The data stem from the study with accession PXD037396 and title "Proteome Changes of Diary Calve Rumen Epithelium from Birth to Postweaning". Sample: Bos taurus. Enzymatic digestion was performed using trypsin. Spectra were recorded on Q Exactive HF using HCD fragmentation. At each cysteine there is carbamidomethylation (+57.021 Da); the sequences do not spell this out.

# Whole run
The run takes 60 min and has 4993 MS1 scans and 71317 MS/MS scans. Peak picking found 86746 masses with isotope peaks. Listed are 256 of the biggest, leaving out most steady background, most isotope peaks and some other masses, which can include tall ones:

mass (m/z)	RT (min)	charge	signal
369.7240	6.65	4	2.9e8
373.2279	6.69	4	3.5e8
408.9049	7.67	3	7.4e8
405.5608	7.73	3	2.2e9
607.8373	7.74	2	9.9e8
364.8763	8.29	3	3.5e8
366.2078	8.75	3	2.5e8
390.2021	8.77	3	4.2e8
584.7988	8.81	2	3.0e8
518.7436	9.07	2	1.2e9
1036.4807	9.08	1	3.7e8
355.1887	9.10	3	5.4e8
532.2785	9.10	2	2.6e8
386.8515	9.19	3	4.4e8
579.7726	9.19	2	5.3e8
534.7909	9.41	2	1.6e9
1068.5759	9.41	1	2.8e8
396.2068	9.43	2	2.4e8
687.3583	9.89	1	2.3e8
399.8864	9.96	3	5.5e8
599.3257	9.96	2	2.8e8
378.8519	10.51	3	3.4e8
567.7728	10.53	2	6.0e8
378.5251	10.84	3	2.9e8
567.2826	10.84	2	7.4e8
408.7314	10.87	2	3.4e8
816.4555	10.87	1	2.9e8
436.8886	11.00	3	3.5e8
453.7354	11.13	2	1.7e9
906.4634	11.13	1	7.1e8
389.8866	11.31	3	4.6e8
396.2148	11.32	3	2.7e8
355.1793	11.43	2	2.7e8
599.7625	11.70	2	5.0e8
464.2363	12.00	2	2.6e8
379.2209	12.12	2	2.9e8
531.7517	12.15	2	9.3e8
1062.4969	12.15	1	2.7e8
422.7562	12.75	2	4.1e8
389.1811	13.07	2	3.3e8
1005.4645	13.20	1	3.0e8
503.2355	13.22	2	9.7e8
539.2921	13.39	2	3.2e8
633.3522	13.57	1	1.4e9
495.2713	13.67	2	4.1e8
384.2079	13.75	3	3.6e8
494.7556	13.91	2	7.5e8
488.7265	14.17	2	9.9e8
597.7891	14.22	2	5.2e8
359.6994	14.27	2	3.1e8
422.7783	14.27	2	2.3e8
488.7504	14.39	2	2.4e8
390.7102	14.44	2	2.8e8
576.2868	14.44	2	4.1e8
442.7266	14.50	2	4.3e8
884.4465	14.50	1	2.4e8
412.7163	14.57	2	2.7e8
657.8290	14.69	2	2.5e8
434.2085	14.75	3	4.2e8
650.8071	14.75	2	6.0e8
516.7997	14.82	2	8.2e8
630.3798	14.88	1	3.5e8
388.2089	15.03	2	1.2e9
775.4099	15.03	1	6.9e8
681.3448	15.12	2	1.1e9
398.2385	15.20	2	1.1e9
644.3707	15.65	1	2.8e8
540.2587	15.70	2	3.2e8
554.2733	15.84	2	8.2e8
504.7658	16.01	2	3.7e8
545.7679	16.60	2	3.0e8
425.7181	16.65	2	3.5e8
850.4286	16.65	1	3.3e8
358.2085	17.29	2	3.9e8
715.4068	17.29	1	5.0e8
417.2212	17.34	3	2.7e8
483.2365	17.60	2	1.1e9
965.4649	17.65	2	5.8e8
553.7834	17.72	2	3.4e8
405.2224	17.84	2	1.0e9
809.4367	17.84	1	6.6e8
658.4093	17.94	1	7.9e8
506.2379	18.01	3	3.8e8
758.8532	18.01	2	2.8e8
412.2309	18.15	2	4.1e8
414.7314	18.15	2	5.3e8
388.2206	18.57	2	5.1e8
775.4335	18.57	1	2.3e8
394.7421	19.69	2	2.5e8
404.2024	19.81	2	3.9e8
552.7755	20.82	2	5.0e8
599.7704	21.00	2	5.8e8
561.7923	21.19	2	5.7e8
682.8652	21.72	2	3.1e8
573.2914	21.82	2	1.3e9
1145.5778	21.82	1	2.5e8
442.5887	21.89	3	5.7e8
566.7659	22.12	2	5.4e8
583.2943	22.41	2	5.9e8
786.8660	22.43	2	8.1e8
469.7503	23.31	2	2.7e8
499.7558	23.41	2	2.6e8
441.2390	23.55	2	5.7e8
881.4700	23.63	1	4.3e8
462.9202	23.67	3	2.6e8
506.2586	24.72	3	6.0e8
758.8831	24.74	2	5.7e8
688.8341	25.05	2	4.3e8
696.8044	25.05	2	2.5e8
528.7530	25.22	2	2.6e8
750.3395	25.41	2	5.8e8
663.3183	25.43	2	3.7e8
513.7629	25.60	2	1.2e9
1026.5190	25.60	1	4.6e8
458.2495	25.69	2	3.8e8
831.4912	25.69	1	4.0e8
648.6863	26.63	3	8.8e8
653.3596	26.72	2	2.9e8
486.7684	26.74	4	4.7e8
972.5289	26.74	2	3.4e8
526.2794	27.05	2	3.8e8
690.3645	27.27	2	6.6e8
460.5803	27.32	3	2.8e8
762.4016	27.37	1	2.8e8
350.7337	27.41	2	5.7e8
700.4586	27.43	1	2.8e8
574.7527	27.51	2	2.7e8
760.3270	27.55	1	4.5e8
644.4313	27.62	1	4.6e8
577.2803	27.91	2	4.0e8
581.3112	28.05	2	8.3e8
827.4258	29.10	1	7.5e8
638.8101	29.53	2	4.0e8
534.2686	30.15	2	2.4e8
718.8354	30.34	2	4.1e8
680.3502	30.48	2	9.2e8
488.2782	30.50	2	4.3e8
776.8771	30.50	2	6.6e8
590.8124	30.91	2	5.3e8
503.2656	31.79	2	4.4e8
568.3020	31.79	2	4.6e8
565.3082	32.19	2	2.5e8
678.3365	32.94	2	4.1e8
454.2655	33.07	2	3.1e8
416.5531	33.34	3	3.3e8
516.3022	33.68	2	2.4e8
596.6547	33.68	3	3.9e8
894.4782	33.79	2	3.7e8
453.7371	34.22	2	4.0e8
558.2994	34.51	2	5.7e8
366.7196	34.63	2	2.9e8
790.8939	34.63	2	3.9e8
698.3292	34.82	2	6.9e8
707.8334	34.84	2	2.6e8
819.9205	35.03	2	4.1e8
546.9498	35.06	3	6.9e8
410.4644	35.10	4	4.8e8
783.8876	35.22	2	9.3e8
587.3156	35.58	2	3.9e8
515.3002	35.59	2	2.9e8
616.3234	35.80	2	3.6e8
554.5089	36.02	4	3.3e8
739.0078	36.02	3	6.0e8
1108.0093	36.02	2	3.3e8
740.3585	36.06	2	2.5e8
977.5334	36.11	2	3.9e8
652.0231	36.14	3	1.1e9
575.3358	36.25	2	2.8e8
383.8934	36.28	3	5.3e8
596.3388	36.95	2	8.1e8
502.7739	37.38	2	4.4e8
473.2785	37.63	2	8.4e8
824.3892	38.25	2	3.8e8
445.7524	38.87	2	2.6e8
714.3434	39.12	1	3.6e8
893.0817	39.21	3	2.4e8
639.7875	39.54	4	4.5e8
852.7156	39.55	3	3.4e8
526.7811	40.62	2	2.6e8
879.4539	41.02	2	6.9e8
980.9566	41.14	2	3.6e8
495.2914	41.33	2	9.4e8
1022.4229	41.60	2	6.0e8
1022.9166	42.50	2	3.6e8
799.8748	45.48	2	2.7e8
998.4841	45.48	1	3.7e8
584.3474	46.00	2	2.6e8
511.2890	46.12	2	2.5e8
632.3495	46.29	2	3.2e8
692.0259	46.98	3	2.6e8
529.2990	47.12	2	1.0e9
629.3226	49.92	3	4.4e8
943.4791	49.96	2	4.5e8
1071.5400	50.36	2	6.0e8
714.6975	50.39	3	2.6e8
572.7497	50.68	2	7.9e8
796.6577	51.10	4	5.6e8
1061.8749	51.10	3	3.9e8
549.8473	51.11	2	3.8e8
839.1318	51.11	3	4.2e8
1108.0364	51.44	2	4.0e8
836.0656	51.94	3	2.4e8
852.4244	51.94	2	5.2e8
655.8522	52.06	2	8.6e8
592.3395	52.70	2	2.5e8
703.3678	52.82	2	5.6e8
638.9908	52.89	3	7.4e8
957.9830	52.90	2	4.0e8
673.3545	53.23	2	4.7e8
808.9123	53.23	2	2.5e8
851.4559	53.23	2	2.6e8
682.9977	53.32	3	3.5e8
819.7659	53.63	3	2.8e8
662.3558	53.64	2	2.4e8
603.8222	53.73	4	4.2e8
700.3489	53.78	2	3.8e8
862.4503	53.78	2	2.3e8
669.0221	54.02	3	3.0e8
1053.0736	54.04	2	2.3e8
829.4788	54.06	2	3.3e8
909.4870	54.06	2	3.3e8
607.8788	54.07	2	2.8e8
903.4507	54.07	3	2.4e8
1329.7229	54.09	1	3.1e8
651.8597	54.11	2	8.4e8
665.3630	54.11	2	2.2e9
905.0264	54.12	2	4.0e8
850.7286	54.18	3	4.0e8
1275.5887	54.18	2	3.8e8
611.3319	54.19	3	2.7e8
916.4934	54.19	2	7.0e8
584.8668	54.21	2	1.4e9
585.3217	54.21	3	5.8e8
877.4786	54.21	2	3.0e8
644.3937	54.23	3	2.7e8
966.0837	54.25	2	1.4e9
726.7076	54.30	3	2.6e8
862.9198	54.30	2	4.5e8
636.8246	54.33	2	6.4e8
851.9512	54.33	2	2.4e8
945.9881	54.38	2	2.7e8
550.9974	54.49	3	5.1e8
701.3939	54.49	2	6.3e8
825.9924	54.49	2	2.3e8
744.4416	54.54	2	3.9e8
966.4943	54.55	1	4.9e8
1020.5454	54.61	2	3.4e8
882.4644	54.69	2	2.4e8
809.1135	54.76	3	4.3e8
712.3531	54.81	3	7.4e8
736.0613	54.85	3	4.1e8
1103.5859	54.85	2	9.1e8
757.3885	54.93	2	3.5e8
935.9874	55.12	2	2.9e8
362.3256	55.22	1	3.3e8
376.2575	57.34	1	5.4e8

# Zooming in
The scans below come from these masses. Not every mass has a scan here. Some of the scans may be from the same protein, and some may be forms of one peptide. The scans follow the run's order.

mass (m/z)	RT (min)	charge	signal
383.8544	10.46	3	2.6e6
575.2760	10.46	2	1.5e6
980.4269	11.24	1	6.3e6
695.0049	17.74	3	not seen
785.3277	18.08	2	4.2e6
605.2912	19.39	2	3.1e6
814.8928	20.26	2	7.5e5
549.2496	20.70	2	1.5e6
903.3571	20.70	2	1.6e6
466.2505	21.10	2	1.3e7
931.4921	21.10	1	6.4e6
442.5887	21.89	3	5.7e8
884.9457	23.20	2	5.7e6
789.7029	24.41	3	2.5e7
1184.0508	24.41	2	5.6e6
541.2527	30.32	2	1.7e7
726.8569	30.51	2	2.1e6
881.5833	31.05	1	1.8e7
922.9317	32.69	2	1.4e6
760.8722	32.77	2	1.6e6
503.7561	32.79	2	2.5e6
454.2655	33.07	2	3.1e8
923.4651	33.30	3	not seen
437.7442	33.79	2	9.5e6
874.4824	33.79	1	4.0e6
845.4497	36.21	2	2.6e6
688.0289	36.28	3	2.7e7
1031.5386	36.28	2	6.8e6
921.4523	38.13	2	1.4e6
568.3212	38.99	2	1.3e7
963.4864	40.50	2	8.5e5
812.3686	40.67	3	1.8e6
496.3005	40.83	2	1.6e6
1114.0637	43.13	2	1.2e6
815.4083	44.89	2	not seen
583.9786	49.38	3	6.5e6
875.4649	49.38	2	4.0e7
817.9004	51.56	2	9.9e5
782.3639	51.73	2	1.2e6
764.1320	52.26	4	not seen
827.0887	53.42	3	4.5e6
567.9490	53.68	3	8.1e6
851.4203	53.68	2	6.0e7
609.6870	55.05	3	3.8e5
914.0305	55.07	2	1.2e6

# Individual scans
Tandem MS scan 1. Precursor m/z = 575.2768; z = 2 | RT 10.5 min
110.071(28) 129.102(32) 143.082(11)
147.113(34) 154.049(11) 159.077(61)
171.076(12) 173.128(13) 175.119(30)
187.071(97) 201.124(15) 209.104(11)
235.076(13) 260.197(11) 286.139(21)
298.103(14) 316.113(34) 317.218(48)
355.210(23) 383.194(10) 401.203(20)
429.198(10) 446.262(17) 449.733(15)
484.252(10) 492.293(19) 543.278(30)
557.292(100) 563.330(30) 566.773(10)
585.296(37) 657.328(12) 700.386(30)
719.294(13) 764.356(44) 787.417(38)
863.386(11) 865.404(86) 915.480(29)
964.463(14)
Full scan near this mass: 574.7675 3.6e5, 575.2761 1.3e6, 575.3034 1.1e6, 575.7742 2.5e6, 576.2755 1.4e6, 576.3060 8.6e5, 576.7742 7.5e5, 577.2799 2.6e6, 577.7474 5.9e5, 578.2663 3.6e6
Peaks accounted for: 175.12 y1 +R; 492.29 y4 +AVF; 563.33 y5 +A; 700.39 y6 +H; 787.42 y7 +S; 915.48 y8 +Q; 235.08 b2 +SM(+15.99); 449.73 y8-NH3 2+; 171.08 b2-CH4SO; 543.28 parent-CH4SO 2+; 110.07 Imm-H
Sequences that fit:
* SM(+15.99)QSHAAVFR, probability 99%
Protein: Succinate dehydrogenase [ubiquinone] flavoprotein subunit, mitochondrial (SDHA, P31039)

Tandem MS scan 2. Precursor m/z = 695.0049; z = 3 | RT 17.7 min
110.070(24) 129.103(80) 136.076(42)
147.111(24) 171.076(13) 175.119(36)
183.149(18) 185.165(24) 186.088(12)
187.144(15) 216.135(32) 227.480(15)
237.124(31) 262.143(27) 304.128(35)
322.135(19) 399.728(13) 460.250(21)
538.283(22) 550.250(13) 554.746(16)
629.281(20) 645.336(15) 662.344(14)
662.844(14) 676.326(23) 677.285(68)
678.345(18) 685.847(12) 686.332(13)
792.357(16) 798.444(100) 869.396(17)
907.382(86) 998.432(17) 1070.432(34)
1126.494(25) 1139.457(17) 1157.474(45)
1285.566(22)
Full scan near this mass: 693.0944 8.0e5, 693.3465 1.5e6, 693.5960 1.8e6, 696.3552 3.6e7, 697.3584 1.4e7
Peaks accounted for: 147.11 y1 +K; 460.25 y4 +GQQ; 798.44 y7 +PIQ; 399.73 y7 2+; 629.28 b5; 792.36 b6 +Y; 907.38 b7 +D; 1070.43 b8 +Y; 1157.47 b9 +S; 1285.57 b10 +K; 129.10 y1-H2O; 1139.46 b9-H2O; 136.08 Imm-Y
Sequences that fit:
* ERVDEYDYSKPIQGQQK, probability 99%
Protein: Succinate dehydrogenase [ubiquinone] flavoprotein subunit, mitochondrial (SDHA, P31039)

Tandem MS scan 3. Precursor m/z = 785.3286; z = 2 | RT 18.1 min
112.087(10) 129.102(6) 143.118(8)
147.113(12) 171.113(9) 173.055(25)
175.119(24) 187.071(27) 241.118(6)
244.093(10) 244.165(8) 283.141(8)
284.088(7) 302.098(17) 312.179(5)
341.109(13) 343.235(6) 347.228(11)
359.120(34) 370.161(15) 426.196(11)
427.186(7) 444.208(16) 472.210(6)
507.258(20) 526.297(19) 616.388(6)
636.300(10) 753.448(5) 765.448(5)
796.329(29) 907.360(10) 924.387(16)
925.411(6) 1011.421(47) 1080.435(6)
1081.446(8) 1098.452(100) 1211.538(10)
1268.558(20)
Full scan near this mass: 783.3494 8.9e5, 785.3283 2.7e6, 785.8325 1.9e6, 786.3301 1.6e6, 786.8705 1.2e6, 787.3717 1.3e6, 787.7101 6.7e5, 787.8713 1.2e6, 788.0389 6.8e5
Peaks accounted for: 147.11 y1 +K; 347.23 y3 +SI; 507.26 y4 +C; 636.30 y5 +E; 796.33 y6 +C; 924.39 y7 +Q; 1011.42 y8 +S; 1098.45 y9 +S; 1211.54 y10 +L; 1268.56 y11 +G; 173.06 b2 +DG; 302.10 b3 +E; 359.12 b4 +G; 129.10 y1-H2O; 907.36 y7-NH3; 1080.44 y9-H2O; 284.09 b3-H2O; 341.11 b4-H2O; 143.12 internal-GL-CO; 171.11 internal-GL; 187.07 internal-GE; 244.09 internal-GEG
Sequences that fit:
* DGEGLSSQCECSIK, probability 99%
Protein: Desmoglein 3 (DSG3, E1BM91)

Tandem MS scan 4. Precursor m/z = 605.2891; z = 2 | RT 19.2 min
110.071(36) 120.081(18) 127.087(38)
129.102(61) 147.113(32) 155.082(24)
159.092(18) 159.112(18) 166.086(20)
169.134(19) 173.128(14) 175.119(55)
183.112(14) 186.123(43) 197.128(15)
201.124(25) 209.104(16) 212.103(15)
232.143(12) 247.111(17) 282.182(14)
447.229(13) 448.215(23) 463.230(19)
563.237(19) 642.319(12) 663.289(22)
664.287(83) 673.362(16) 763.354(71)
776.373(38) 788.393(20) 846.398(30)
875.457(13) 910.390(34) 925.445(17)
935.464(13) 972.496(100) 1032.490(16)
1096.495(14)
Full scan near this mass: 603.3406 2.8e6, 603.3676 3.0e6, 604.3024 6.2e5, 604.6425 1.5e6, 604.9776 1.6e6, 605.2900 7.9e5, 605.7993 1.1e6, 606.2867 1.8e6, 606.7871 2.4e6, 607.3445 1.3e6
Peaks accounted for: 175.12 y1 +R; 232.14 y2 +G; 448.22 y4 +SE; 563.24 y5 +D; 664.29 y6 +T; 763.35 y7 +V; 910.39 y8 +M(+15.99); 1096.50 y10 +SV; 201.12 b2 +IS; 447.23 b4 +VM(+15.99); 846.40 y8-CH4SO; 1032.49 y10-CH4SO; 183.11 b2-H2O; 282.18 b3-H2O; 173.13 a2
Sequences that fit:
* ISVM(+15.99)VTDSEGR, probability 99%
Protein: Desmoglein 3 (DSG3, E1BM91)

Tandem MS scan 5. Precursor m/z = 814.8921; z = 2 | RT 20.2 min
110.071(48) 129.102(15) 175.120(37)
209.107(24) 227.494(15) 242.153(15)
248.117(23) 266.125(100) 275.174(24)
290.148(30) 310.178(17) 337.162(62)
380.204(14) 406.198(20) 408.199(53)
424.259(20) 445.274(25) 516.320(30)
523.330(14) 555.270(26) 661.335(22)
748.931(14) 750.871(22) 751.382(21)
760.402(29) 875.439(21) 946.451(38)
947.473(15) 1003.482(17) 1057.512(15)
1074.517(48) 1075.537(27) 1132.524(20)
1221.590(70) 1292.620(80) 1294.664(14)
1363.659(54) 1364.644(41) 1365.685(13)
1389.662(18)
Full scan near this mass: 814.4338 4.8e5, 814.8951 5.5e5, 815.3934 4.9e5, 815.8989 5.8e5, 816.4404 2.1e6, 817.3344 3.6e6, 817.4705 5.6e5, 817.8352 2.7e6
Peaks accounted for: 175.12 y1 +R; 661.34 y7; 760.40 y8 +V; 875.44 y9 +D; 946.45 y10 +A; 1074.52 y11 +Q; 1221.59 y12 +F; 1292.62 y13 +A; 1363.66 y14 +A; 750.87 y15 2+ +H; 266.13 b3 +GAH; 337.16 b4 +A; 408.20 b5 +A; 555.27 b6 +F; 248.12 b3-H2O; 380.20 a5; 290.15 internal-AAF; 110.07 Imm-H
Sequences that fit:
* GAHAAFQADVSEAGAAR, probability 99%
Protein: (3R)-3-hydroxyacyl-CoA dehydrogenase (HSD17B8, A0AAF6DLJ3)

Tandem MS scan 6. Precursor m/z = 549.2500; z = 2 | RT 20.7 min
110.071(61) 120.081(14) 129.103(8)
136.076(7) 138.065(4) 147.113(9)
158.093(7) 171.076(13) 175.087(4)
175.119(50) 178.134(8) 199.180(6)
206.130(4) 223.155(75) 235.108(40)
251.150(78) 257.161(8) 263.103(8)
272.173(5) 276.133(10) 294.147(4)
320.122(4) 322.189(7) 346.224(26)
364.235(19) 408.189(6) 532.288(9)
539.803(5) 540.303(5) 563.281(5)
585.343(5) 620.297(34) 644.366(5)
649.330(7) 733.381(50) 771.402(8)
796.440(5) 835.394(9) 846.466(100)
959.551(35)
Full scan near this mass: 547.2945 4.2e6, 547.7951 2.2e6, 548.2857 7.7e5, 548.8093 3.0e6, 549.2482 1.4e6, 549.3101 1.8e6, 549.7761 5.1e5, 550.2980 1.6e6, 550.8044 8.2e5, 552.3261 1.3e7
Peaks accounted for: 147.11 y1 +K; 294.15 y2 +M(+15.99); 408.19 y3 +N; 649.33 y6 +GAI; 835.39 y8 +GE; 263.10 b2 +DF; 320.12 b3 +G; 129.10 y1-H2O; 235.11 a2; 120.08 Imm-F
Sequences that fit:
* DFGEGAINM(+15.99)K, probability 90%
Protein: Desmoglein 3 (DSG3, E1BM91)
Probable co-eluting peptide: HLIIGVSSDR [z=2] - 175.12 y1; 251.15 b2; 364.24 b3; 620.30 y6; 733.38 y7; 846.47 y8; 959.55 y9

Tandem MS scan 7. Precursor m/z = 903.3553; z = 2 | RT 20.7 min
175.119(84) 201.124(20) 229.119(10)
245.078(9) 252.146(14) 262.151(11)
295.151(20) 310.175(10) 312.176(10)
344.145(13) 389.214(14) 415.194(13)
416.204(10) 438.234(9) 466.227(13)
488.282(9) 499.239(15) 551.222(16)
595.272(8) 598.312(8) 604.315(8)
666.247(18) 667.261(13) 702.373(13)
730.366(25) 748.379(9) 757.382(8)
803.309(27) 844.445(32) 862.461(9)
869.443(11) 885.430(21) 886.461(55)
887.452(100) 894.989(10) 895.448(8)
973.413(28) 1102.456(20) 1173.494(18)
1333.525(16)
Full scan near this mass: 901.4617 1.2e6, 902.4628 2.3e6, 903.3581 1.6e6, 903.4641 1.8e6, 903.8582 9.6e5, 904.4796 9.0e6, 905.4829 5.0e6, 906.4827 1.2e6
Peaks accounted for: 175.12 y1 +R; 262.15 y2 +S; 551.22 y4 +CE; 666.25 y5 +D; 803.31 y6 +H; 973.41 y8 +GL; 1102.46 y9 +E; 1173.49 y10 +A; 1333.53 y11 +C; 667.26 y11 2+; 229.12 b2 +DL; 344.15 b3 +D; 201.12 a2
Sequences that fit:
* DLDECAEGLHDCESR, probability 99%
Protein: Fibrillin-2 (FBN2, F1MTZ4)

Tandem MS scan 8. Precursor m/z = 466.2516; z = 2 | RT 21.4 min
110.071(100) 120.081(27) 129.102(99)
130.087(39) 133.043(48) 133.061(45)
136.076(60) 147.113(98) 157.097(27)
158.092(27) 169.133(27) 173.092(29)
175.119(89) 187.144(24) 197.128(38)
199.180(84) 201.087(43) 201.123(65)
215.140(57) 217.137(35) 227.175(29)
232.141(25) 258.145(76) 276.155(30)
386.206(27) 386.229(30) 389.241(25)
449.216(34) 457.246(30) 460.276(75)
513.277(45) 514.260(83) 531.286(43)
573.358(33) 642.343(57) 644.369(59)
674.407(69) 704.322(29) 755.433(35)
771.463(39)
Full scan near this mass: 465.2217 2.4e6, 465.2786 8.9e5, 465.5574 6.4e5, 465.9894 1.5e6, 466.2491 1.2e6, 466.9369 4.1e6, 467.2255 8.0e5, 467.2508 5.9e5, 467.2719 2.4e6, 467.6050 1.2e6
Peaks accounted for: 147.11 y1 +K; 276.16 y2 +E; 389.24 y3 +L; 460.28 y4 +A; 573.36 y5 +I; 674.41 y6 +T; 771.46 y7 +P; 386.23 y7 2+; 129.10 y1-H2O; 130.09 y1-NH3; 258.15 y2-H2O; 133.04 a1; 457.25 parent-H2O 2+
Sequences that fit:
* CPTIALEK, probability 99%
Protein: Desmoglein 3 (DSG3, E1BM91)

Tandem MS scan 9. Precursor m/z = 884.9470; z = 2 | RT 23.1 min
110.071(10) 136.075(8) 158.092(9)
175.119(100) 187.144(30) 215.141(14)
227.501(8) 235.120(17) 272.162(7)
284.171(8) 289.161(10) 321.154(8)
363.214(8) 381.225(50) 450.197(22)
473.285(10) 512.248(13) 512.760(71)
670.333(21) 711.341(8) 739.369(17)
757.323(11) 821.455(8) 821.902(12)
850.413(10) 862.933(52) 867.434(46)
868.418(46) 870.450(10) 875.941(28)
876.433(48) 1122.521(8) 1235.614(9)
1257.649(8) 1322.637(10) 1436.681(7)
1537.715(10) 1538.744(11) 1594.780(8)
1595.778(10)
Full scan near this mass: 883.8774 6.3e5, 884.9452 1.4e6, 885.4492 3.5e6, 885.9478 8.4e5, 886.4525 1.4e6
Peaks accounted for: 175.12 y1 +R; 512.25 y4 +SSY; 739.37 y6 +QV; 868.42 y7 +E; 512.76 y8 2+ +R; 670.33 y11 2+ +SLD; 215.14 b2 +TL; 1257.65 b11; 1594.78 b14 +SSY; 158.09 y1-NH3; 321.15 y2-NH3; 850.41 y7-H2O; 1122.52 y9-NH3; 1235.61 y10-NH3; 1322.64 y11-NH3; 1436.68 y12-NH3; 1537.72 y13-NH3; 187.14 a2; 875.94 parent-H2O 2+; 876.43 parent-NH3 2+; 136.08 Imm-Y; 1595.78 b14 isotope
Sequences that fit:
* TLTNSLDREQVSSYR, probability 99%
Protein: Desmoglein 3 (DSG3, E1BM91)

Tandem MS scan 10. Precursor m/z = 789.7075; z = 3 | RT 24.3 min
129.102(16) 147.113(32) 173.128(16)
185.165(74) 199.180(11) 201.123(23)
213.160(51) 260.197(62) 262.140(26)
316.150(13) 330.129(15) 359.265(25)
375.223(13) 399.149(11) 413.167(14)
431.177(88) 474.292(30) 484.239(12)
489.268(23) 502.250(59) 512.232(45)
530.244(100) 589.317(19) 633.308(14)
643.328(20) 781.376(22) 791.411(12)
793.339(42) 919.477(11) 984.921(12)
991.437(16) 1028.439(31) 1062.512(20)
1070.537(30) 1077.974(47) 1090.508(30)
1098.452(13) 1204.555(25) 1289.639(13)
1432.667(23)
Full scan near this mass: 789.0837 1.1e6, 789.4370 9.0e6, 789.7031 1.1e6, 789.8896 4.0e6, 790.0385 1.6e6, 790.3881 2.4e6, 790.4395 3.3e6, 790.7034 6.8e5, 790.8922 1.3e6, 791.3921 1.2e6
Peaks accounted for: 147.11 y1 +K; 260.20 y2 +I; 1098.45 y9; 984.92 y18 2+; 1028.44 y19 2+ +S; 1077.97 y20 2+ +V; 213.16 b2 +LV; 129.10 y1-H2O; 185.17 a2
Sequences that fit:
* LVVSGADRDGEGLSSQCECSIK, probability 90%
Protein: Desmoglein 3 (DSG3, E1BM91)

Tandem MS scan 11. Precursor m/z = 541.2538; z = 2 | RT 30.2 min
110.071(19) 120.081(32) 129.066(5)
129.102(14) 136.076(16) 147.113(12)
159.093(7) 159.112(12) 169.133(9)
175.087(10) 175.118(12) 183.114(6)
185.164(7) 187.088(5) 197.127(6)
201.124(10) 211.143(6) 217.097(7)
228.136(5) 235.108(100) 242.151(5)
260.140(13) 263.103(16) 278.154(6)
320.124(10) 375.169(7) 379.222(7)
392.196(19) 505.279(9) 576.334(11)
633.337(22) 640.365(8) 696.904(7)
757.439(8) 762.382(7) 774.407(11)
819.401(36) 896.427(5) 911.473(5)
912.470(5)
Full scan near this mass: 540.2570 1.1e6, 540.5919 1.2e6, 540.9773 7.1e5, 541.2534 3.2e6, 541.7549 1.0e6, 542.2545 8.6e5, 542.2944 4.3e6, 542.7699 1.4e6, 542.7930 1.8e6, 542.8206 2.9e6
Against scan 6, the neutral mass is about 15.99 Da lighter. The peaks in common include that scan's b2, b3 and y1. Moved by the same mass: that scan's y2 to 278.15, y3 to 392.20, y6 to 633.34, y8 to 819.40.
Peaks accounted for: 147.11 y1 +K; 278.15 y2 +M; 392.20 y3 +N; 505.28 y4 +I; 633.34 y6 +GA; 762.38 y7 +E; 819.40 y8 +G; 263.10 b2 +DF; 320.12 b3 +G; 129.10 y1-H2O; 260.14 y2-H2O; 375.17 y3-NH3; 235.11 a2; 129.07 internal-GA; 228.14 internal-IN; 242.15 internal-GAI; 120.08 Imm-F
Sequences that fit:
* DFGEGAINMK, probability 99%
Protein: Desmoglein 3 (DSG3, E1BM91)

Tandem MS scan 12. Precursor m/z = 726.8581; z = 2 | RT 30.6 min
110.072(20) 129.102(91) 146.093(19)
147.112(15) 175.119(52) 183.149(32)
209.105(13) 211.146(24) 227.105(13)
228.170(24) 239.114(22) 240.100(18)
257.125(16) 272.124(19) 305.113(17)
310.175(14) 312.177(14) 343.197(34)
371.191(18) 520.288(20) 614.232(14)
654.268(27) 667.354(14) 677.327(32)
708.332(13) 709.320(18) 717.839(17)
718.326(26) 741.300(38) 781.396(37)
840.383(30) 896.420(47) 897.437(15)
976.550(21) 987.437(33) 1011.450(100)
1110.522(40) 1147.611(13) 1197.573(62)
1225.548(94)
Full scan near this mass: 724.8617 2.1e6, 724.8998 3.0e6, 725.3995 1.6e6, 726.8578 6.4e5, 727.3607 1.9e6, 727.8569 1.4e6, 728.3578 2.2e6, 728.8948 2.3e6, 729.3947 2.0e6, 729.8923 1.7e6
Peaks accounted for: 175.12 y1 +R; 520.29 y4 +PTF; 667.35 y5 +F; 781.40 y6 +N; 896.42 y7 +D; 1011.45 y8 +N(+0.98); 1110.52 y9 +V; 1225.55 y10 +D; 677.33 y11 2+ +K; 228.17 b2 +VK; 343.20 b3 +D; 211.15 b2-NH3
Sequences that fit:
* VKDVN(+0.98)DNFPTFR, probability 99%
Protein: Desmoglein 3 (DSG3, E1BM91)

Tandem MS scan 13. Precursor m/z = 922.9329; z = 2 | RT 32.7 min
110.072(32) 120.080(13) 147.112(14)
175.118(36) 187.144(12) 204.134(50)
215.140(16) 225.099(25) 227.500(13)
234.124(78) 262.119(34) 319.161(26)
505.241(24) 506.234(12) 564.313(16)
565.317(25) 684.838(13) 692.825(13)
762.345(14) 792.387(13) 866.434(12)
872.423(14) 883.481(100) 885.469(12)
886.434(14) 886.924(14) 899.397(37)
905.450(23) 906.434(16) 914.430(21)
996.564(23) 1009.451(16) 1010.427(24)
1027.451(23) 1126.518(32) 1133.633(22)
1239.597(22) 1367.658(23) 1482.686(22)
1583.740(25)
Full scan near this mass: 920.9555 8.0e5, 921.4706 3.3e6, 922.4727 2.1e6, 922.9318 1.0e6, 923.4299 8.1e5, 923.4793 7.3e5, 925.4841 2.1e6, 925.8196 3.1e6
Peaks accounted for: 147.11 y1 +K; 204.13 y2 +G; 319.16 y3 +D; 505.24 y4 +W; 762.35 y6 +QE; 899.40 y7 +H; 1027.45 y8 +Q; 1126.52 y9 +V; 1239.60 y10 +L; 1367.66 y12 +GA; 1482.69 y13 +D; 1583.74 y14 +T; 792.39 y14 2+; 262.12 b2 +NF; 1009.45 y8-H2O; 1010.43 y8-NH3; 234.12 a2; 914.43 parent-NH3 2+; 110.07 Imm-H; 120.08 Imm-F
Sequences that fit:
* NFTDGALVQHQEWDGK, probability 99%
Protein: Fatty acid-binding protein 5 (FABP5, P55052)

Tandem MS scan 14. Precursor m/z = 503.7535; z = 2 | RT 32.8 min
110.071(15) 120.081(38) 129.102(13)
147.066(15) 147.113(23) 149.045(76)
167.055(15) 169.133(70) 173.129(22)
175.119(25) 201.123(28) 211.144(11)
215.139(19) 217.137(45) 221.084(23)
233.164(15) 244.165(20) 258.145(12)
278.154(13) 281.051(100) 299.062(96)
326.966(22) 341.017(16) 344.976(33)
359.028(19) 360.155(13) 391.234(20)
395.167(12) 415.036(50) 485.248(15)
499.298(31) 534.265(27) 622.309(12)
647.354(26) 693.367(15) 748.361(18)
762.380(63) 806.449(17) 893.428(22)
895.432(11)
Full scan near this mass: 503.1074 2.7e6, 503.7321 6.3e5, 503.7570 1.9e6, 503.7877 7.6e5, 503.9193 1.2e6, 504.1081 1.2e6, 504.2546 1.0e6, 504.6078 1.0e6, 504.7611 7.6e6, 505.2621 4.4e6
Peaks accounted for: 147.11 y1 +K; 534.27 y5; 647.35 y6 +L; 762.38 y7 +D; 893.43 y8 +M; 360.16 b3 +LMD; 129.10 y1-H2O; 217.14 a2
Sequences that fit:
* LMDLGGCIK, probability 99%
Protein: Aldehyde dehydrogenase 1A1 (ALDH1A1, P48644)

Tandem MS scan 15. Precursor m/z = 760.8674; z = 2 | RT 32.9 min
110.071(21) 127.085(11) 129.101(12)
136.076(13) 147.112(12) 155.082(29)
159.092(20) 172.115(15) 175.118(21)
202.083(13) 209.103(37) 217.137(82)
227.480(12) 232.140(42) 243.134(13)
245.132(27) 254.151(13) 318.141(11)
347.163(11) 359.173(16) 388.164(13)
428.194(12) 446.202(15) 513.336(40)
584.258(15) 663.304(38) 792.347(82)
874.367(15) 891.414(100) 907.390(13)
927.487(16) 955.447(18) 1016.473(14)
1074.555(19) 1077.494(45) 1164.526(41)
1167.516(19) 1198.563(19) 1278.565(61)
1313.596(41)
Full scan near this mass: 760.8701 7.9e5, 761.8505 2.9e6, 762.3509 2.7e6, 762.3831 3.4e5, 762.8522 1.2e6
Peaks accounted for: 147.11 y1 +K; 927.49 y8; 1074.56 y9 +F; 155.08 b2 +GP; 318.14 b3 +Y; 129.10 y1-H2O; 127.09 a2; 110.07 Imm-H; 136.08 Imm-Y
Sequences that fit:
* GPYEFSVEHQSLK, probability 60%
Protein: Desmoglein 3 (DSG3, E1BM91), if the peptide is right

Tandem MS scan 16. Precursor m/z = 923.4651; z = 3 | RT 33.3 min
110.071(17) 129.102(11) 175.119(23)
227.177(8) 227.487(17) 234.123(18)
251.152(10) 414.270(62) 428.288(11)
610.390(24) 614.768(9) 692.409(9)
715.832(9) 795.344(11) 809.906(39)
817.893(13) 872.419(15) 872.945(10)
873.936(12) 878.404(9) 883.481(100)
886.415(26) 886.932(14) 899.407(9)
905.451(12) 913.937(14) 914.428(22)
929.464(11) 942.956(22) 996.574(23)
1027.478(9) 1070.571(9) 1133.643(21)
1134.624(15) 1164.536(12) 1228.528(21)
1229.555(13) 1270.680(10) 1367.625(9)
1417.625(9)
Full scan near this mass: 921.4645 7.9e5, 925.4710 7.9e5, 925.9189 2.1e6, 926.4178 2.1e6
Peaks accounted for: 175.12 y1 +R; 883.48 y8; 996.57 y9 +L; 1133.64 y10 +H; 1270.68 y11 +H; 817.89 b14 2+; 886.42 b15 2+ +H; 942.96 b16 2+ +L; 1367.63 b12-NH3; 110.07 Imm-H
Sequences that fit:
* GCGPEKDHVYLQLHHLPPAQLAMR as its M+1 isotope, probability 55%
Protein: Succinate dehydrogenase [ubiquinone] flavoprotein subunit, mitochondrial (SDHA, P31039), if the peptide is right

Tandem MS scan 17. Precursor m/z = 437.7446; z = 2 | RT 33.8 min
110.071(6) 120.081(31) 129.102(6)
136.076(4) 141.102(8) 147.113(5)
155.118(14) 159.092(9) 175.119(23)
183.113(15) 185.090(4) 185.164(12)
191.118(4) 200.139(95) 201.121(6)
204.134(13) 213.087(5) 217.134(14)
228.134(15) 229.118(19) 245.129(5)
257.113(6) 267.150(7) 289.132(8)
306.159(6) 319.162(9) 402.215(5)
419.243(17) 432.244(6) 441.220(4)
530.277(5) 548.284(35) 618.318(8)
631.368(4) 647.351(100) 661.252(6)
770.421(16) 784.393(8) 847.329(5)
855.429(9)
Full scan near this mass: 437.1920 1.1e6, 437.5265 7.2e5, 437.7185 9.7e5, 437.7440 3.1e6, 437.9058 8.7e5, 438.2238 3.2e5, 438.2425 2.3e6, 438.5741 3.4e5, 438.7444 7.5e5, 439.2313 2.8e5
Peaks accounted for: 175.12 y1 +R; 306.16 y2 +M; 419.24 y3 +L; 548.28 y4 +E; 647.35 y5 +V; 228.13 b2 +NI; 289.13 y2-NH3; 402.22 y3-NH3; 530.28 y4-H2O; 200.14 a2; 201.12 internal-VE-CO; 229.12 internal-VE
Sequences that fit:
* NIVELMR, probability 99%
Protein: Fibrinogen alpha chain (FGA, P02672)

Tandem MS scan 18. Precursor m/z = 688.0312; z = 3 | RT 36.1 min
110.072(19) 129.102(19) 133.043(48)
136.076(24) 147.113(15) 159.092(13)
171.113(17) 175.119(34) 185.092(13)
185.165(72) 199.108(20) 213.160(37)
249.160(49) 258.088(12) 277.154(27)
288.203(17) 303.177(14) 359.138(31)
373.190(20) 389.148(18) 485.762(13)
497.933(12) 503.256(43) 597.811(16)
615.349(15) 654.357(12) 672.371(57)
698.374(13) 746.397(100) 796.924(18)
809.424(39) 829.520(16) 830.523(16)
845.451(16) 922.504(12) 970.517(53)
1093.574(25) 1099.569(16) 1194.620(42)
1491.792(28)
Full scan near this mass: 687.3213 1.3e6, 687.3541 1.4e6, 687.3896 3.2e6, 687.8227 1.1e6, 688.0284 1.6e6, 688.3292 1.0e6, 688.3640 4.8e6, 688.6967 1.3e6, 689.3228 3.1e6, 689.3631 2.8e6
Peaks accounted for: 175.12 y1 +R; 288.20 y2 +L; 615.35 y5 +PTE; 672.37 y6 +G; 809.42 y7 +H; 922.50 y8 +L; 1093.57 y10 +GN; 1194.62 y11 +T; 597.81 y11 2+; 654.36 y12 2+ +I; 1491.79 y14 +PS; 746.40 y14 2+; 796.92 y15 2+ +T; 845.45 y16 2+ +P; 213.16 b2 +VI; 373.19 b3 +C; 185.17 a2; 171.11 internal-PT-CO; 185.09 internal-PS; 199.11 internal-PT; 359.14 internal-CPT; 110.07 Imm-H; 133.04 Imm-C(cam)
Sequences that fit:
* VICPTPSITGNLHGPTELR, probability 99%
Protein: Desmoglein 3 (DSG3, E1BM91)

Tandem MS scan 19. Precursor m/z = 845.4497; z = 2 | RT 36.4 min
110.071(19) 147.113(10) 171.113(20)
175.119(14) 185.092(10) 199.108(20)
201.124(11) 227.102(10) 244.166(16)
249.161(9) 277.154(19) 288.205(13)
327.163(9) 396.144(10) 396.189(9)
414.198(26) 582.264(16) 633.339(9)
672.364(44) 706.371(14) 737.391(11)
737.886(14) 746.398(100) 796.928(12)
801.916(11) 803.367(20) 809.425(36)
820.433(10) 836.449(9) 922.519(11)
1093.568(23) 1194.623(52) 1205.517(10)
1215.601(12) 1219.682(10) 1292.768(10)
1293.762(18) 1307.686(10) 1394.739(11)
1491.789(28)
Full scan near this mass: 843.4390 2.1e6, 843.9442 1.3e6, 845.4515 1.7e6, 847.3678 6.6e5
Compared with scan 18, this peptide measures about 372.19 Da lighter. The peaks in common include scan 18's y6, y7, y8, y10, y11, y14, y14 2+ and y15 2+.
Peaks accounted for: 175.12 y1 +R; 288.21 y2 +L; 672.36 y6; 809.43 y7 +H; 922.52 y8 +L; 1093.57 y10 +GN; 1194.62 y11 +T; 1394.74 y13 +SI; 1491.79 y14 +P; 746.40 y14 2+; 796.93 y15 2+ +T; 199.11 b2 +PT; 737.39 y14-H2O 2+; 737.89 y14-NH3 2+; 171.11 a2; 836.45 parent-H2O 2+; 185.09 internal-PS; 201.12 internal-SI; 110.07 Imm-H
Sequences that fit:
* PTPSITGNLHGPTELR, probability 99%
Protein: Desmoglein 3 (DSG3, E1BM91)

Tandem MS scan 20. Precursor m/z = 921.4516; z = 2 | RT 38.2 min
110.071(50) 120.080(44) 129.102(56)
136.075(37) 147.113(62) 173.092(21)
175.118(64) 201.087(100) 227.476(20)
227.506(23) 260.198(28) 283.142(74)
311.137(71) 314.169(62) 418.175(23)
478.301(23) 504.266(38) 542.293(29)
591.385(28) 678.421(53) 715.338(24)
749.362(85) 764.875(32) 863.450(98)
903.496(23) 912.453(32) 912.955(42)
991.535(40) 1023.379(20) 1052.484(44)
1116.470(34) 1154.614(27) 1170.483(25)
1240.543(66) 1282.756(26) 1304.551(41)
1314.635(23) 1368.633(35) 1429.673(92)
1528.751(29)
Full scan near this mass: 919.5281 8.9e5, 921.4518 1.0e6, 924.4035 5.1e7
Peaks accounted for: 147.11 y1 +K; 260.20 y2 +I; 863.45 y7; 991.54 y8 +K; 1154.61 y9 +Y; 1314.64 y10 +C; 1429.67 y11 +D; 715.34 y11 2+; 1528.75 y12 +V; 764.88 y12 2+; 201.09 b2 +EA; 314.17 b3 +L; 129.10 y1-H2O; 749.36 y6-NH3; 173.09 a2; 912.45 parent-H2O 2+; 912.96 parent-NH3 2+; 120.08 Imm-F; 136.08 Imm-Y
Sequences that fit:
* EALVDCYKPTEEFIK, probability 99%
Protein: Protein phosphatase 1 regulatory subunit 14 (PPP1R14C, Q0VCI8)

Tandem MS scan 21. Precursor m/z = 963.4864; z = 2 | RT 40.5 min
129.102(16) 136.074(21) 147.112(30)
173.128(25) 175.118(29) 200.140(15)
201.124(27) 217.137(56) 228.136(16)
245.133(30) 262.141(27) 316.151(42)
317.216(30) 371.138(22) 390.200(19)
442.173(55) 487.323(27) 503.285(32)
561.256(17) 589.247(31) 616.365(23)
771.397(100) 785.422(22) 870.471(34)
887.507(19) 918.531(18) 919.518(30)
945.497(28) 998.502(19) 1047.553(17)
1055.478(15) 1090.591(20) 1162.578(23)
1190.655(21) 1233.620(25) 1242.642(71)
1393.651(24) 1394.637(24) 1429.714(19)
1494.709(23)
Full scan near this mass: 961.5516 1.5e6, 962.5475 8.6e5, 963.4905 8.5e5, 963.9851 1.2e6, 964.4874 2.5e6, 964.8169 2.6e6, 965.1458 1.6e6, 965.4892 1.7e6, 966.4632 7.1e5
Peaks accounted for: 147.11 y1 +K; 317.22 y3 +AV; 487.32 y5 +GI; 1090.59 y10; 201.12 b2 +SL; 316.15 b3 +D; 129.10 y1-H2O; 945.50 y9-NH3; 1429.71 y13-NH3; 173.13 a2; 136.07 Imm-Y
Sequences that fit:
* SLDYEQVQSM(+15.99)QLGIAVK as its M+1 isotope, probability 70%
Protein: Desmoglein 3 (DSG3, E1BM91), if the peptide is right

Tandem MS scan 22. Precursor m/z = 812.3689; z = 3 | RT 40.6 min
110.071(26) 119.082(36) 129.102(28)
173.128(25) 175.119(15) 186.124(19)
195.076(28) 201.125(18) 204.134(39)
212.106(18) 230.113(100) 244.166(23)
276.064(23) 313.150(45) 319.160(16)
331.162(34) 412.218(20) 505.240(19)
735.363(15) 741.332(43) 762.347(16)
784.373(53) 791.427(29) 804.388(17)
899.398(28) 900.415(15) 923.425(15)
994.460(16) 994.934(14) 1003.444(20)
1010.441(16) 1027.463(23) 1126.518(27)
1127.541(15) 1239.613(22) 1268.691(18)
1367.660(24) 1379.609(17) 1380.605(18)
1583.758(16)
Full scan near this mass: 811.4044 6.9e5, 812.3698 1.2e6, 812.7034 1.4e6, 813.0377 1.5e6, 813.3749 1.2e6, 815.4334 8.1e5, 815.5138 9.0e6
Against scan 13, the neutral mass is about 590.23 Da heavier. Recurring here: that scan's y4, y6, y7, y8, y9, y10, y12 and y14.
Peaks accounted for: 204.13 y2 +GK; 319.16 y3 +D; 505.24 y4 +W; 762.35 y6 +QE; 899.40 y7 +H; 1027.46 y8 +Q; 1126.52 y9 +V; 1239.61 y10 +L; 1367.66 y12 +GA; 1583.76 y14 +TD; 923.43 y16 2+ +N(+0.98)F; 1003.44 y17 2+ +C; 230.11 b2 +TQ; 331.16 b3 +T; 129.10 y1-H2O; 186.12 y2-H2O; 1010.44 y8-NH3; 994.93 y17-NH3 2+; 212.11 b2-H2O; 313.15 b3-H2O; 412.22 b4-H2O; 173.13 internal-TV-CO; 201.13 internal-TV; 276.06 internal-CN(+0.98); 110.07 Imm-H
Sequences that fit:
* TQTVCN(+0.98)FTDGALVQHQEWDGK, probability 95%
Protein: Fatty acid-binding protein 5 (FABP5, P55052)

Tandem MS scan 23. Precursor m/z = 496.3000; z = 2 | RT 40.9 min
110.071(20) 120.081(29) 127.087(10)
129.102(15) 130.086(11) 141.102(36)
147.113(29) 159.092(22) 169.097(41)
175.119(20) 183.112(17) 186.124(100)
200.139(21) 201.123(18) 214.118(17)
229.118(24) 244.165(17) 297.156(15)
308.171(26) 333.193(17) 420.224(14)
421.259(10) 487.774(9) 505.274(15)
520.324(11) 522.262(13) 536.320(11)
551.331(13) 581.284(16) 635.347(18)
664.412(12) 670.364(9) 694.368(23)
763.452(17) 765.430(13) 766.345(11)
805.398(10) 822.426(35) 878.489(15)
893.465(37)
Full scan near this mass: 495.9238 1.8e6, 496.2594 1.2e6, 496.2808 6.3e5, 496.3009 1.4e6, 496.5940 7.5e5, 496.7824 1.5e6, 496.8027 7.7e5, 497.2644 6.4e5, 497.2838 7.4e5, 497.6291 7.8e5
Peaks accounted for: 147.11 y1 +K; 244.17 y2 +P; 551.33 y5 +GHI; 664.41 y6 +L; 229.12 b2 +LD; 635.35 b6; 129.10 y1-H2O; 130.09 y1-NH3; 201.12 a2; 110.07 Imm-H
Sequences that fit:
* LDVLGHIPK, probability 99%
Protein: NADH dehydrogenase [ubiquinone] 1 alpha subcomplex subunit 5 (NDUFA5, P23935)

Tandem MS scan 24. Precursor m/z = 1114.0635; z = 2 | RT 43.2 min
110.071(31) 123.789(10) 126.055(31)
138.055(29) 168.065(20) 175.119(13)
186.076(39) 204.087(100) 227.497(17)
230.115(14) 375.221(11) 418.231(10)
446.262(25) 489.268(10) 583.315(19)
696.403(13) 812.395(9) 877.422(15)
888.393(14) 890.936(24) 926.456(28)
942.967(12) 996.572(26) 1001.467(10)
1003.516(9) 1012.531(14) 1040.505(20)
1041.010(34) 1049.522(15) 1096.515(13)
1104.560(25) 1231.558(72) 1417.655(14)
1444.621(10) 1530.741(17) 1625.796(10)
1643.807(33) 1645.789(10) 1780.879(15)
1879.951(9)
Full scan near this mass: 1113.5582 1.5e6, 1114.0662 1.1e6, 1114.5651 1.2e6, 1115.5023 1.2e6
Peaks accounted for: 418.23 y4; 489.27 y5 +A; 996.57 y10; 888.39 b7; 1001.47 b8 +I; 1231.56 b10 +TE; 1625.80 b14; 1041.01 b19 2+
Sequences that fit:
* VWSRDEDITEPPSILAAAEK, probability 90%
Protein: Glutathione S-transferase kappa (GSTK1, A0AAA9TW47)

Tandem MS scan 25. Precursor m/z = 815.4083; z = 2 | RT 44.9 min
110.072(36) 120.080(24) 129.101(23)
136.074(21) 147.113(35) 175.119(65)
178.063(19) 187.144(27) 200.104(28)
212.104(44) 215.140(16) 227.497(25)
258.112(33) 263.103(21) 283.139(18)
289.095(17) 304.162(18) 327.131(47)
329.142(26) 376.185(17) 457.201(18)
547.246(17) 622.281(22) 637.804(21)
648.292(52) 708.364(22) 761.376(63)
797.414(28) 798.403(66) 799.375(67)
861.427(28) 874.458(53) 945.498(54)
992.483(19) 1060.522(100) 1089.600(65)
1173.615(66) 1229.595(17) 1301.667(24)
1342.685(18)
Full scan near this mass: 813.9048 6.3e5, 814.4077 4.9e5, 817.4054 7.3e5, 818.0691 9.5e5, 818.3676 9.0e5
Peaks accounted for: 175.12 y1 +R; 304.16 y2 +E; 547.25 y4 +NE; 648.29 y5 +T; 761.38 y6 +L; 874.46 y7 +L; 945.50 y8 +A; 1060.52 y9 +D; 1173.62 y10 +L; 1301.67 y11 +Q; 200.10 b3 +AGA; 329.14 b4 +E; 457.20 b5 +Q; 187.14 internal-LT-CO; 215.14 internal-LT
Sequences that fit:
* AGAEQLDALLTNEER, probability 99%
Protein: Tumor necrosis factor receptor type 1-associated DEATH domain protein (TRADD, Q2KI74)

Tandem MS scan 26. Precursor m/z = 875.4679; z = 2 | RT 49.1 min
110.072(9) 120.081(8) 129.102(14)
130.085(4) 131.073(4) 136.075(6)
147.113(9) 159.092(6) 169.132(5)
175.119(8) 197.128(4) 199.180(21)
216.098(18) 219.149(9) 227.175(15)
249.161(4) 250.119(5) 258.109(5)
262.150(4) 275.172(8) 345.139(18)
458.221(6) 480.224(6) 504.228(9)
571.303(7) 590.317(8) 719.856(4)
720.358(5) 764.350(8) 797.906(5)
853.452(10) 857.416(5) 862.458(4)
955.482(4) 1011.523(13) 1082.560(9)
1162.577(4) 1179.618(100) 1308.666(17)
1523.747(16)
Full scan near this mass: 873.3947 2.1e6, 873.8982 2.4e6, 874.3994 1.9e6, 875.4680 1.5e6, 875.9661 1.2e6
Peaks accounted for: 175.12 y1 +R; 262.15 y2 +S; 853.45 y7; 1011.52 y9 +GT; 1082.56 y10 +A; 1179.62 y11 +P; 590.32 y11 2+; 1308.67 y12 +E; 1523.75 y14 +SQ; 227.18 b2 +II; 571.30 b5 +SQE; 1162.58 y11-NH3; 199.18 a2; 216.10 internal-SQ; 258.11 internal-QE; 345.14 internal-SQE; 458.22 internal-ISQE; 120.08 Imm-F
Sequences that fit:
* IISQEPAGTSMFLLSR, probability 99%
Protein: Desmoglein 3 (DSG3, E1BM91)

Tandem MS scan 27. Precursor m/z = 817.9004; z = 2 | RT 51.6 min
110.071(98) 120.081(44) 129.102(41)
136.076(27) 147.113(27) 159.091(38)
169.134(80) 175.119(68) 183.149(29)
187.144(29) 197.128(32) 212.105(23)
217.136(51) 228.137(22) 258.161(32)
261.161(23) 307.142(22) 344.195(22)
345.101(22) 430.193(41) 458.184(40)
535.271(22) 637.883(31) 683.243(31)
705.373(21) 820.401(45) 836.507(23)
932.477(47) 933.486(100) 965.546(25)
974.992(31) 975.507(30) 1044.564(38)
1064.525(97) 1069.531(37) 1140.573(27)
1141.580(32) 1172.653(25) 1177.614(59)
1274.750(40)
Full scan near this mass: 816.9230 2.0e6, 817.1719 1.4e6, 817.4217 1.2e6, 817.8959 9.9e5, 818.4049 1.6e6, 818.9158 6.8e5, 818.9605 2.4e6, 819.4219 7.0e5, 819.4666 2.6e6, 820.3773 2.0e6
Peaks accounted for: 147.11 y1 +K; 705.37 y7; 820.40 y8 +D; 933.49 y9 +I; 1064.53 y10 +M; 1177.61 y11 +L; 345.10 b4; 458.18 b5 +L; 129.10 y1-H2O; 430.19 a5
Sequences that fit:
* N(+0.98)DGGLLMIDSETAGIK, probability 85%
Protein: Desmoglein 3 (DSG3, E1BM91)

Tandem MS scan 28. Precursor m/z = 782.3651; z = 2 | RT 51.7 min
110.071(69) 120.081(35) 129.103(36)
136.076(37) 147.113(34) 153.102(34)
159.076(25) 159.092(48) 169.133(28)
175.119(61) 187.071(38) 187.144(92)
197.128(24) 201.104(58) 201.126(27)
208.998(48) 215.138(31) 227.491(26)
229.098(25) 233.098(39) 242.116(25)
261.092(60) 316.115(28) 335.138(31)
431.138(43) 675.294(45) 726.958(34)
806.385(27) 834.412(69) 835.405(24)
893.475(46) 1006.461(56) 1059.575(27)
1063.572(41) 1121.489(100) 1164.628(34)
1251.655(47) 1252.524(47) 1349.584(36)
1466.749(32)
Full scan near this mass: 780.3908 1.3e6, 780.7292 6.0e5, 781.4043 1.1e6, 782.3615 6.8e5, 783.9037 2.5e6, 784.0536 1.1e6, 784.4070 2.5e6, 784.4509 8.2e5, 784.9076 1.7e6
Peaks accounted for: 175.12 y1 +R; 834.41 y6; 1006.46 y8 +GN(+0.98); 1121.49 y9 +D; 1252.52 y10 +M; 1349.58 y11 +P; 675.29 y11 2+; 215.14 b2 +TI; 197.13 b2-H2O; 187.14 a2; 120.08 Imm-F; 136.08 Imm-Y
Sequences that fit:
* TIPMDGN(+0.98)FFTYTR, probability 95%
Protein: Aldehyde dehydrogenase 1A1 (ALDH1A1, P48644)

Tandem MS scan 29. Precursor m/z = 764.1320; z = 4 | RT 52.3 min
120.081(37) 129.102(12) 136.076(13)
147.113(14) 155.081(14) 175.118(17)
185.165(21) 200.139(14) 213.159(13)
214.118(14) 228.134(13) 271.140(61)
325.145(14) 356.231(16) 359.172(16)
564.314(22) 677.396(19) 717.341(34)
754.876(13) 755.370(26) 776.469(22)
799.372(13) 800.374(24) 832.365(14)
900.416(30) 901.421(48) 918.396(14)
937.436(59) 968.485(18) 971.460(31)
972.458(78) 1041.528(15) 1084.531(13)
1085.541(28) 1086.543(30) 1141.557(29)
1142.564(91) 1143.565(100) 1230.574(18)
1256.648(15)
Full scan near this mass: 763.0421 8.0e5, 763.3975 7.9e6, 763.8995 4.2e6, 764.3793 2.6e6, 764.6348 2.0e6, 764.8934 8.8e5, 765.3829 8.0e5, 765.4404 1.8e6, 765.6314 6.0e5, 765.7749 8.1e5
Peaks accounted for: 147.11 y1 +K; 918.40 y8; 1230.57 y12; 937.44 y19 2+; 755.37 b8; 968.49 b10 +VN; 129.10 y1-H2O; 1141.56 y23-NH3 2+; 564.31 internal-PPGVVN; 120.08 Imm-F; 136.08 Imm-Y
Sequences that fit:
* EAGFPPGVVNIVPGYGPTAGAAISSHMDVDK, probability 60%
Protein: Aldehyde dehydrogenase 1A1 (ALDH1A1, P48644), if the peptide is right
Probable co-eluting peptide: VGNLGLATSFFNER [z=2] - 175.12 y1; 271.14 b3; 799.37 y6; 900.42 y7; 971.46 y8

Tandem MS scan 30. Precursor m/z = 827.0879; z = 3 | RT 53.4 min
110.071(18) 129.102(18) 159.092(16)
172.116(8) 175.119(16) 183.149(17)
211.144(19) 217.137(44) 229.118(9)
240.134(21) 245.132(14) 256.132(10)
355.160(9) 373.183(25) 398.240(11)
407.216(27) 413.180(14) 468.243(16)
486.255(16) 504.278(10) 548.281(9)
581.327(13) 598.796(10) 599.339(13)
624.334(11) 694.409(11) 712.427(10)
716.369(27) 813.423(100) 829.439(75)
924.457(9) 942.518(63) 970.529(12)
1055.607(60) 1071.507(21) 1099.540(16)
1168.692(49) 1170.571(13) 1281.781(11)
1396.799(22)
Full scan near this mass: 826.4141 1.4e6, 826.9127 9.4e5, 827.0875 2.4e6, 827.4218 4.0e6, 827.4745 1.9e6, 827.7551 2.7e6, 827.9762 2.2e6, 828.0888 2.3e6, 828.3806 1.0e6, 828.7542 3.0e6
Peaks accounted for: 548.28 y4; 716.37 y6 +PA; 813.42 y7 +P; 407.22 y7 2+; 1071.51 y9 +EE; 1170.57 y10 +V; 245.13 b2 +MI; 1099.54 b8; 598.80 b9 2+ +P; 129.10 y1-H2O; 924.46 y8-H2O; 217.14 a2; 413.18 internal-PWE; 159.09 Imm-W
Sequences that fit:
* MIQWKPWEPLVEEPPASQWK, probability 90%
Protein: NADH dehydrogenase [ubiquinone] 1 alpha subcomplex subunit 5 (NDUFA5, P23935)

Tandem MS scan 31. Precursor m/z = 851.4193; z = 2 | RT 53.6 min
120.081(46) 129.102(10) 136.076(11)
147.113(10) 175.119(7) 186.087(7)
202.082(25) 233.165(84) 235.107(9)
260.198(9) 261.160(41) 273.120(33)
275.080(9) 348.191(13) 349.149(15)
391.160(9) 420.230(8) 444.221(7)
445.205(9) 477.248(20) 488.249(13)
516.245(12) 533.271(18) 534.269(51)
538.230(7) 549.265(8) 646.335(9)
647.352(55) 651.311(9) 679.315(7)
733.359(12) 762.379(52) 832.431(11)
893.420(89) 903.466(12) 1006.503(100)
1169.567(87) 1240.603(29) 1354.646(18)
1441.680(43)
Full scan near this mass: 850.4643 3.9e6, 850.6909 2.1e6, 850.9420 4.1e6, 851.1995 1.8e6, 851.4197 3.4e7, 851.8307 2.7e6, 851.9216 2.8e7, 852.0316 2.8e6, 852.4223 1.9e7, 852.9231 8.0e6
Compared with scan 14, this peptide measures about 695.33 Da heavier. Recurring here: that scan's y1, y5, y6, y7 and y8.
Peaks accounted for: 147.11 y1 +K; 260.20 y2 +I; 420.23 y3 +C; 477.25 y4 +G; 534.27 y5 +G; 647.35 y6 +L; 762.38 y7 +D; 893.42 y8 +M; 1006.50 y9 +L; 1169.57 y10 +Y; 1240.60 y11 +A; 1354.65 y12 +N; 1441.68 y13 +S; 261.16 b2 +LF; 348.19 b3 +S; 533.27 b5 +NA; 129.10 y1-H2O; 444.22 b4-H2O; 445.21 b4-NH3; 516.25 b5-NH3; 233.17 a2; 186.09 internal-NA; 202.08 internal-SN; 235.11 internal-FS; 273.12 internal-SNA; 275.08 internal-GGC; 349.15 internal-FSN; 120.08 Imm-F; 136.08 Imm-Y
Sequences that fit:
* LFSNAYLMDLGGCIK, probability 99%
Protein: Aldehyde dehydrogenase 1A1 (ALDH1A1, P48644)

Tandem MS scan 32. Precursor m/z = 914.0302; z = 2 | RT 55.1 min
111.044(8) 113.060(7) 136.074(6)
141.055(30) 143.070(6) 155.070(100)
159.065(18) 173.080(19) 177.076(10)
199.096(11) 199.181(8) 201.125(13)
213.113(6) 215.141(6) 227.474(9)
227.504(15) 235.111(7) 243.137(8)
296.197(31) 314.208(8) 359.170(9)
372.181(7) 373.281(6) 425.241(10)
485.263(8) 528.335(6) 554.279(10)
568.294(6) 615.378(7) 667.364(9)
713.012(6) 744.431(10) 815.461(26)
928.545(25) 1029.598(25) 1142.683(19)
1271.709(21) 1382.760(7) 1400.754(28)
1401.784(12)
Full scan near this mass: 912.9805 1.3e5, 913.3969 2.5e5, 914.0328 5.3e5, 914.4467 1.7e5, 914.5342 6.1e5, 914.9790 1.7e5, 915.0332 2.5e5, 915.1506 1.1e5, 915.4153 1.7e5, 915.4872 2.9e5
Peaks accounted for: 373.28 y3 +LLK; 615.38 y5 +NQ; 744.43 y6 +E; 815.46 y7 +A; 928.55 y8 +L; 1029.60 y9 +T; 1142.68 y10 +L; 1271.71 y11 +E; 1400.75 y12 +E; 201.13 b2 +LS; 314.21 b3 +L; 1382.76 y12-H2O; 296.20 b3-H2O; 667.36 b6-H2O; 215.14 internal-LT; 485.26 internal-LLEE
Sequences that fit:
* LSLLEELTLAENQLLK, probability 99%
Protein: Mimecan (OGN, P19879)

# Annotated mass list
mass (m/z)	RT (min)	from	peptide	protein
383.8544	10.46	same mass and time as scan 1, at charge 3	SM(+15.99)QSHAAVFR	SDHA
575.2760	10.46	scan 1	SM(+15.99)QSHAAVFR	SDHA
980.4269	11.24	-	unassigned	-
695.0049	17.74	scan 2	ERVDEYDYSKPIQGQQK	SDHA
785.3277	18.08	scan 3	DGEGLSSQCECSIK	DSG3
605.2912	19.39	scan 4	ISVM(+15.99)VTDSEGR	DSG3
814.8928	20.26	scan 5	GAHAAFQADVSEAGAAR	HSD17B8
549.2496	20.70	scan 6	DFGEGAINM(+15.99)K	DSG3
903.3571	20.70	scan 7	DLDECAEGLHDCESR	FBN2
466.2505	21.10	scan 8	CPTIALEK	DSG3
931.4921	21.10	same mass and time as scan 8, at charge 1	CPTIALEK	DSG3
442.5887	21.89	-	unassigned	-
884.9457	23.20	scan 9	TLTNSLDREQVSSYR	DSG3
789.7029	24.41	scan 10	LVVSGADRDGEGLSSQCECSIK	DSG3
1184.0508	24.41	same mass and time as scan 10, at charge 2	LVVSGADRDGEGLSSQCECSIK	DSG3
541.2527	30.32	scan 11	DFGEGAINMK	DSG3
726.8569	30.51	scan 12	VKDVN(+0.98)DNFPTFR	DSG3
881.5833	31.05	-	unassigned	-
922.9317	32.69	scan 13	NFTDGALVQHQEWDGK	FABP5
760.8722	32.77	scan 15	GPYEFSVEHQSLK (uncertain)	DSG3, if the peptide is right
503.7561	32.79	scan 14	LMDLGGCIK	ALDH1A1
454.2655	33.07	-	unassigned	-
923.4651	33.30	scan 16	GCGPEKDHVYLQLHHLPPAQLAMR as its M+1 isotope (uncertain)	SDHA, if the peptide is right
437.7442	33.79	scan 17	NIVELMR	FGA
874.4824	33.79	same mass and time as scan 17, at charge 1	NIVELMR	FGA
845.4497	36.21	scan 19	PTPSITGNLHGPTELR	DSG3
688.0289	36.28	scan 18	VICPTPSITGNLHGPTELR	DSG3
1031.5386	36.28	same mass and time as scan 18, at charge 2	VICPTPSITGNLHGPTELR	DSG3
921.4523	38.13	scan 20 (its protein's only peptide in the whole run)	EALVDCYKPTEEFIK	PPP1R14C (rests on one peptide)
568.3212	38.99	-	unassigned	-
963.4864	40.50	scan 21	SLDYEQVQSM(+15.99)QLGIAVK as its M+1 isotope (uncertain)	DSG3, if the peptide is right
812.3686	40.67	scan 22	TQTVCN(+0.98)FTDGALVQHQEWDGK	FABP5
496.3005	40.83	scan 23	LDVLGHIPK	NDUFA5
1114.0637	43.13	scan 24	VWSRDEDITEPPSILAAAEK	GSTK1
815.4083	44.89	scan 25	AGAEQLDALLTNEER	TRADD
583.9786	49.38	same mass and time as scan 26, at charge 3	IISQEPAGTSMFLLSR	DSG3
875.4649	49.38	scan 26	IISQEPAGTSMFLLSR	DSG3
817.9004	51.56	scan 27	N(+0.98)DGGLLMIDSETAGIK	DSG3
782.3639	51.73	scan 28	TIPMDGN(+0.98)FFTYTR	ALDH1A1
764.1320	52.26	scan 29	EAGFPPGVVNIVPGYGPTAGAAISSHMDVDK (uncertain)	ALDH1A1, if the peptide is right
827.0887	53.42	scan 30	MIQWKPWEPLVEEPPASQWK	NDUFA5
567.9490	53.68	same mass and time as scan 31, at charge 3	LFSNAYLMDLGGCIK	ALDH1A1
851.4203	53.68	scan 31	LFSNAYLMDLGGCIK	ALDH1A1
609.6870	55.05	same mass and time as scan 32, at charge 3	LSLLEELTLAENQLLK	OGN
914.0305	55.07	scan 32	LSLLEELTLAENQLLK	OGN

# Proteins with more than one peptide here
- Scans 1 and 2: 2 peptides of Succinate dehydrogenase [ubiquinone] flavoprotein subunit, mitochondrial (SDHA, P31039). These scans cover residues 519-528 and 600-616 of its 665 residues. Scan 16 may belong here too.
- Scans 3, 4, 6, 8, 9, 10, 11, 12, 18, 19, 26 and 27: 11 peptides of Desmoglein 3 (DSG3, E1BM91). These scans cover residues 197-212, 219-267, 429-444, 491-498, 564-574, 765-774 and 954-972 of its 988 residues. Scans 15 and 21 may belong here too.
- Scans 13 and 22: 2 peptides of Fatty acid-binding protein 5 (FABP5, P55052). These scans cover residues 83-103 of its 135 residues.
- Scans 14, 28 and 31: 3 peptides of Aldehyde dehydrogenase 1A1 (ALDH1A1, P48644). These scans cover residues 114-128 and 144-156 of its 501 residues. Scan 29 may belong here too.
- Scans 23 and 30: 2 peptides of NADH dehydrogenase [ubiquinone] 1 alpha subcomplex subunit 5 (NDUFA5, P23935). These scans cover residues 32-40 and 94-113 of its 116 residues.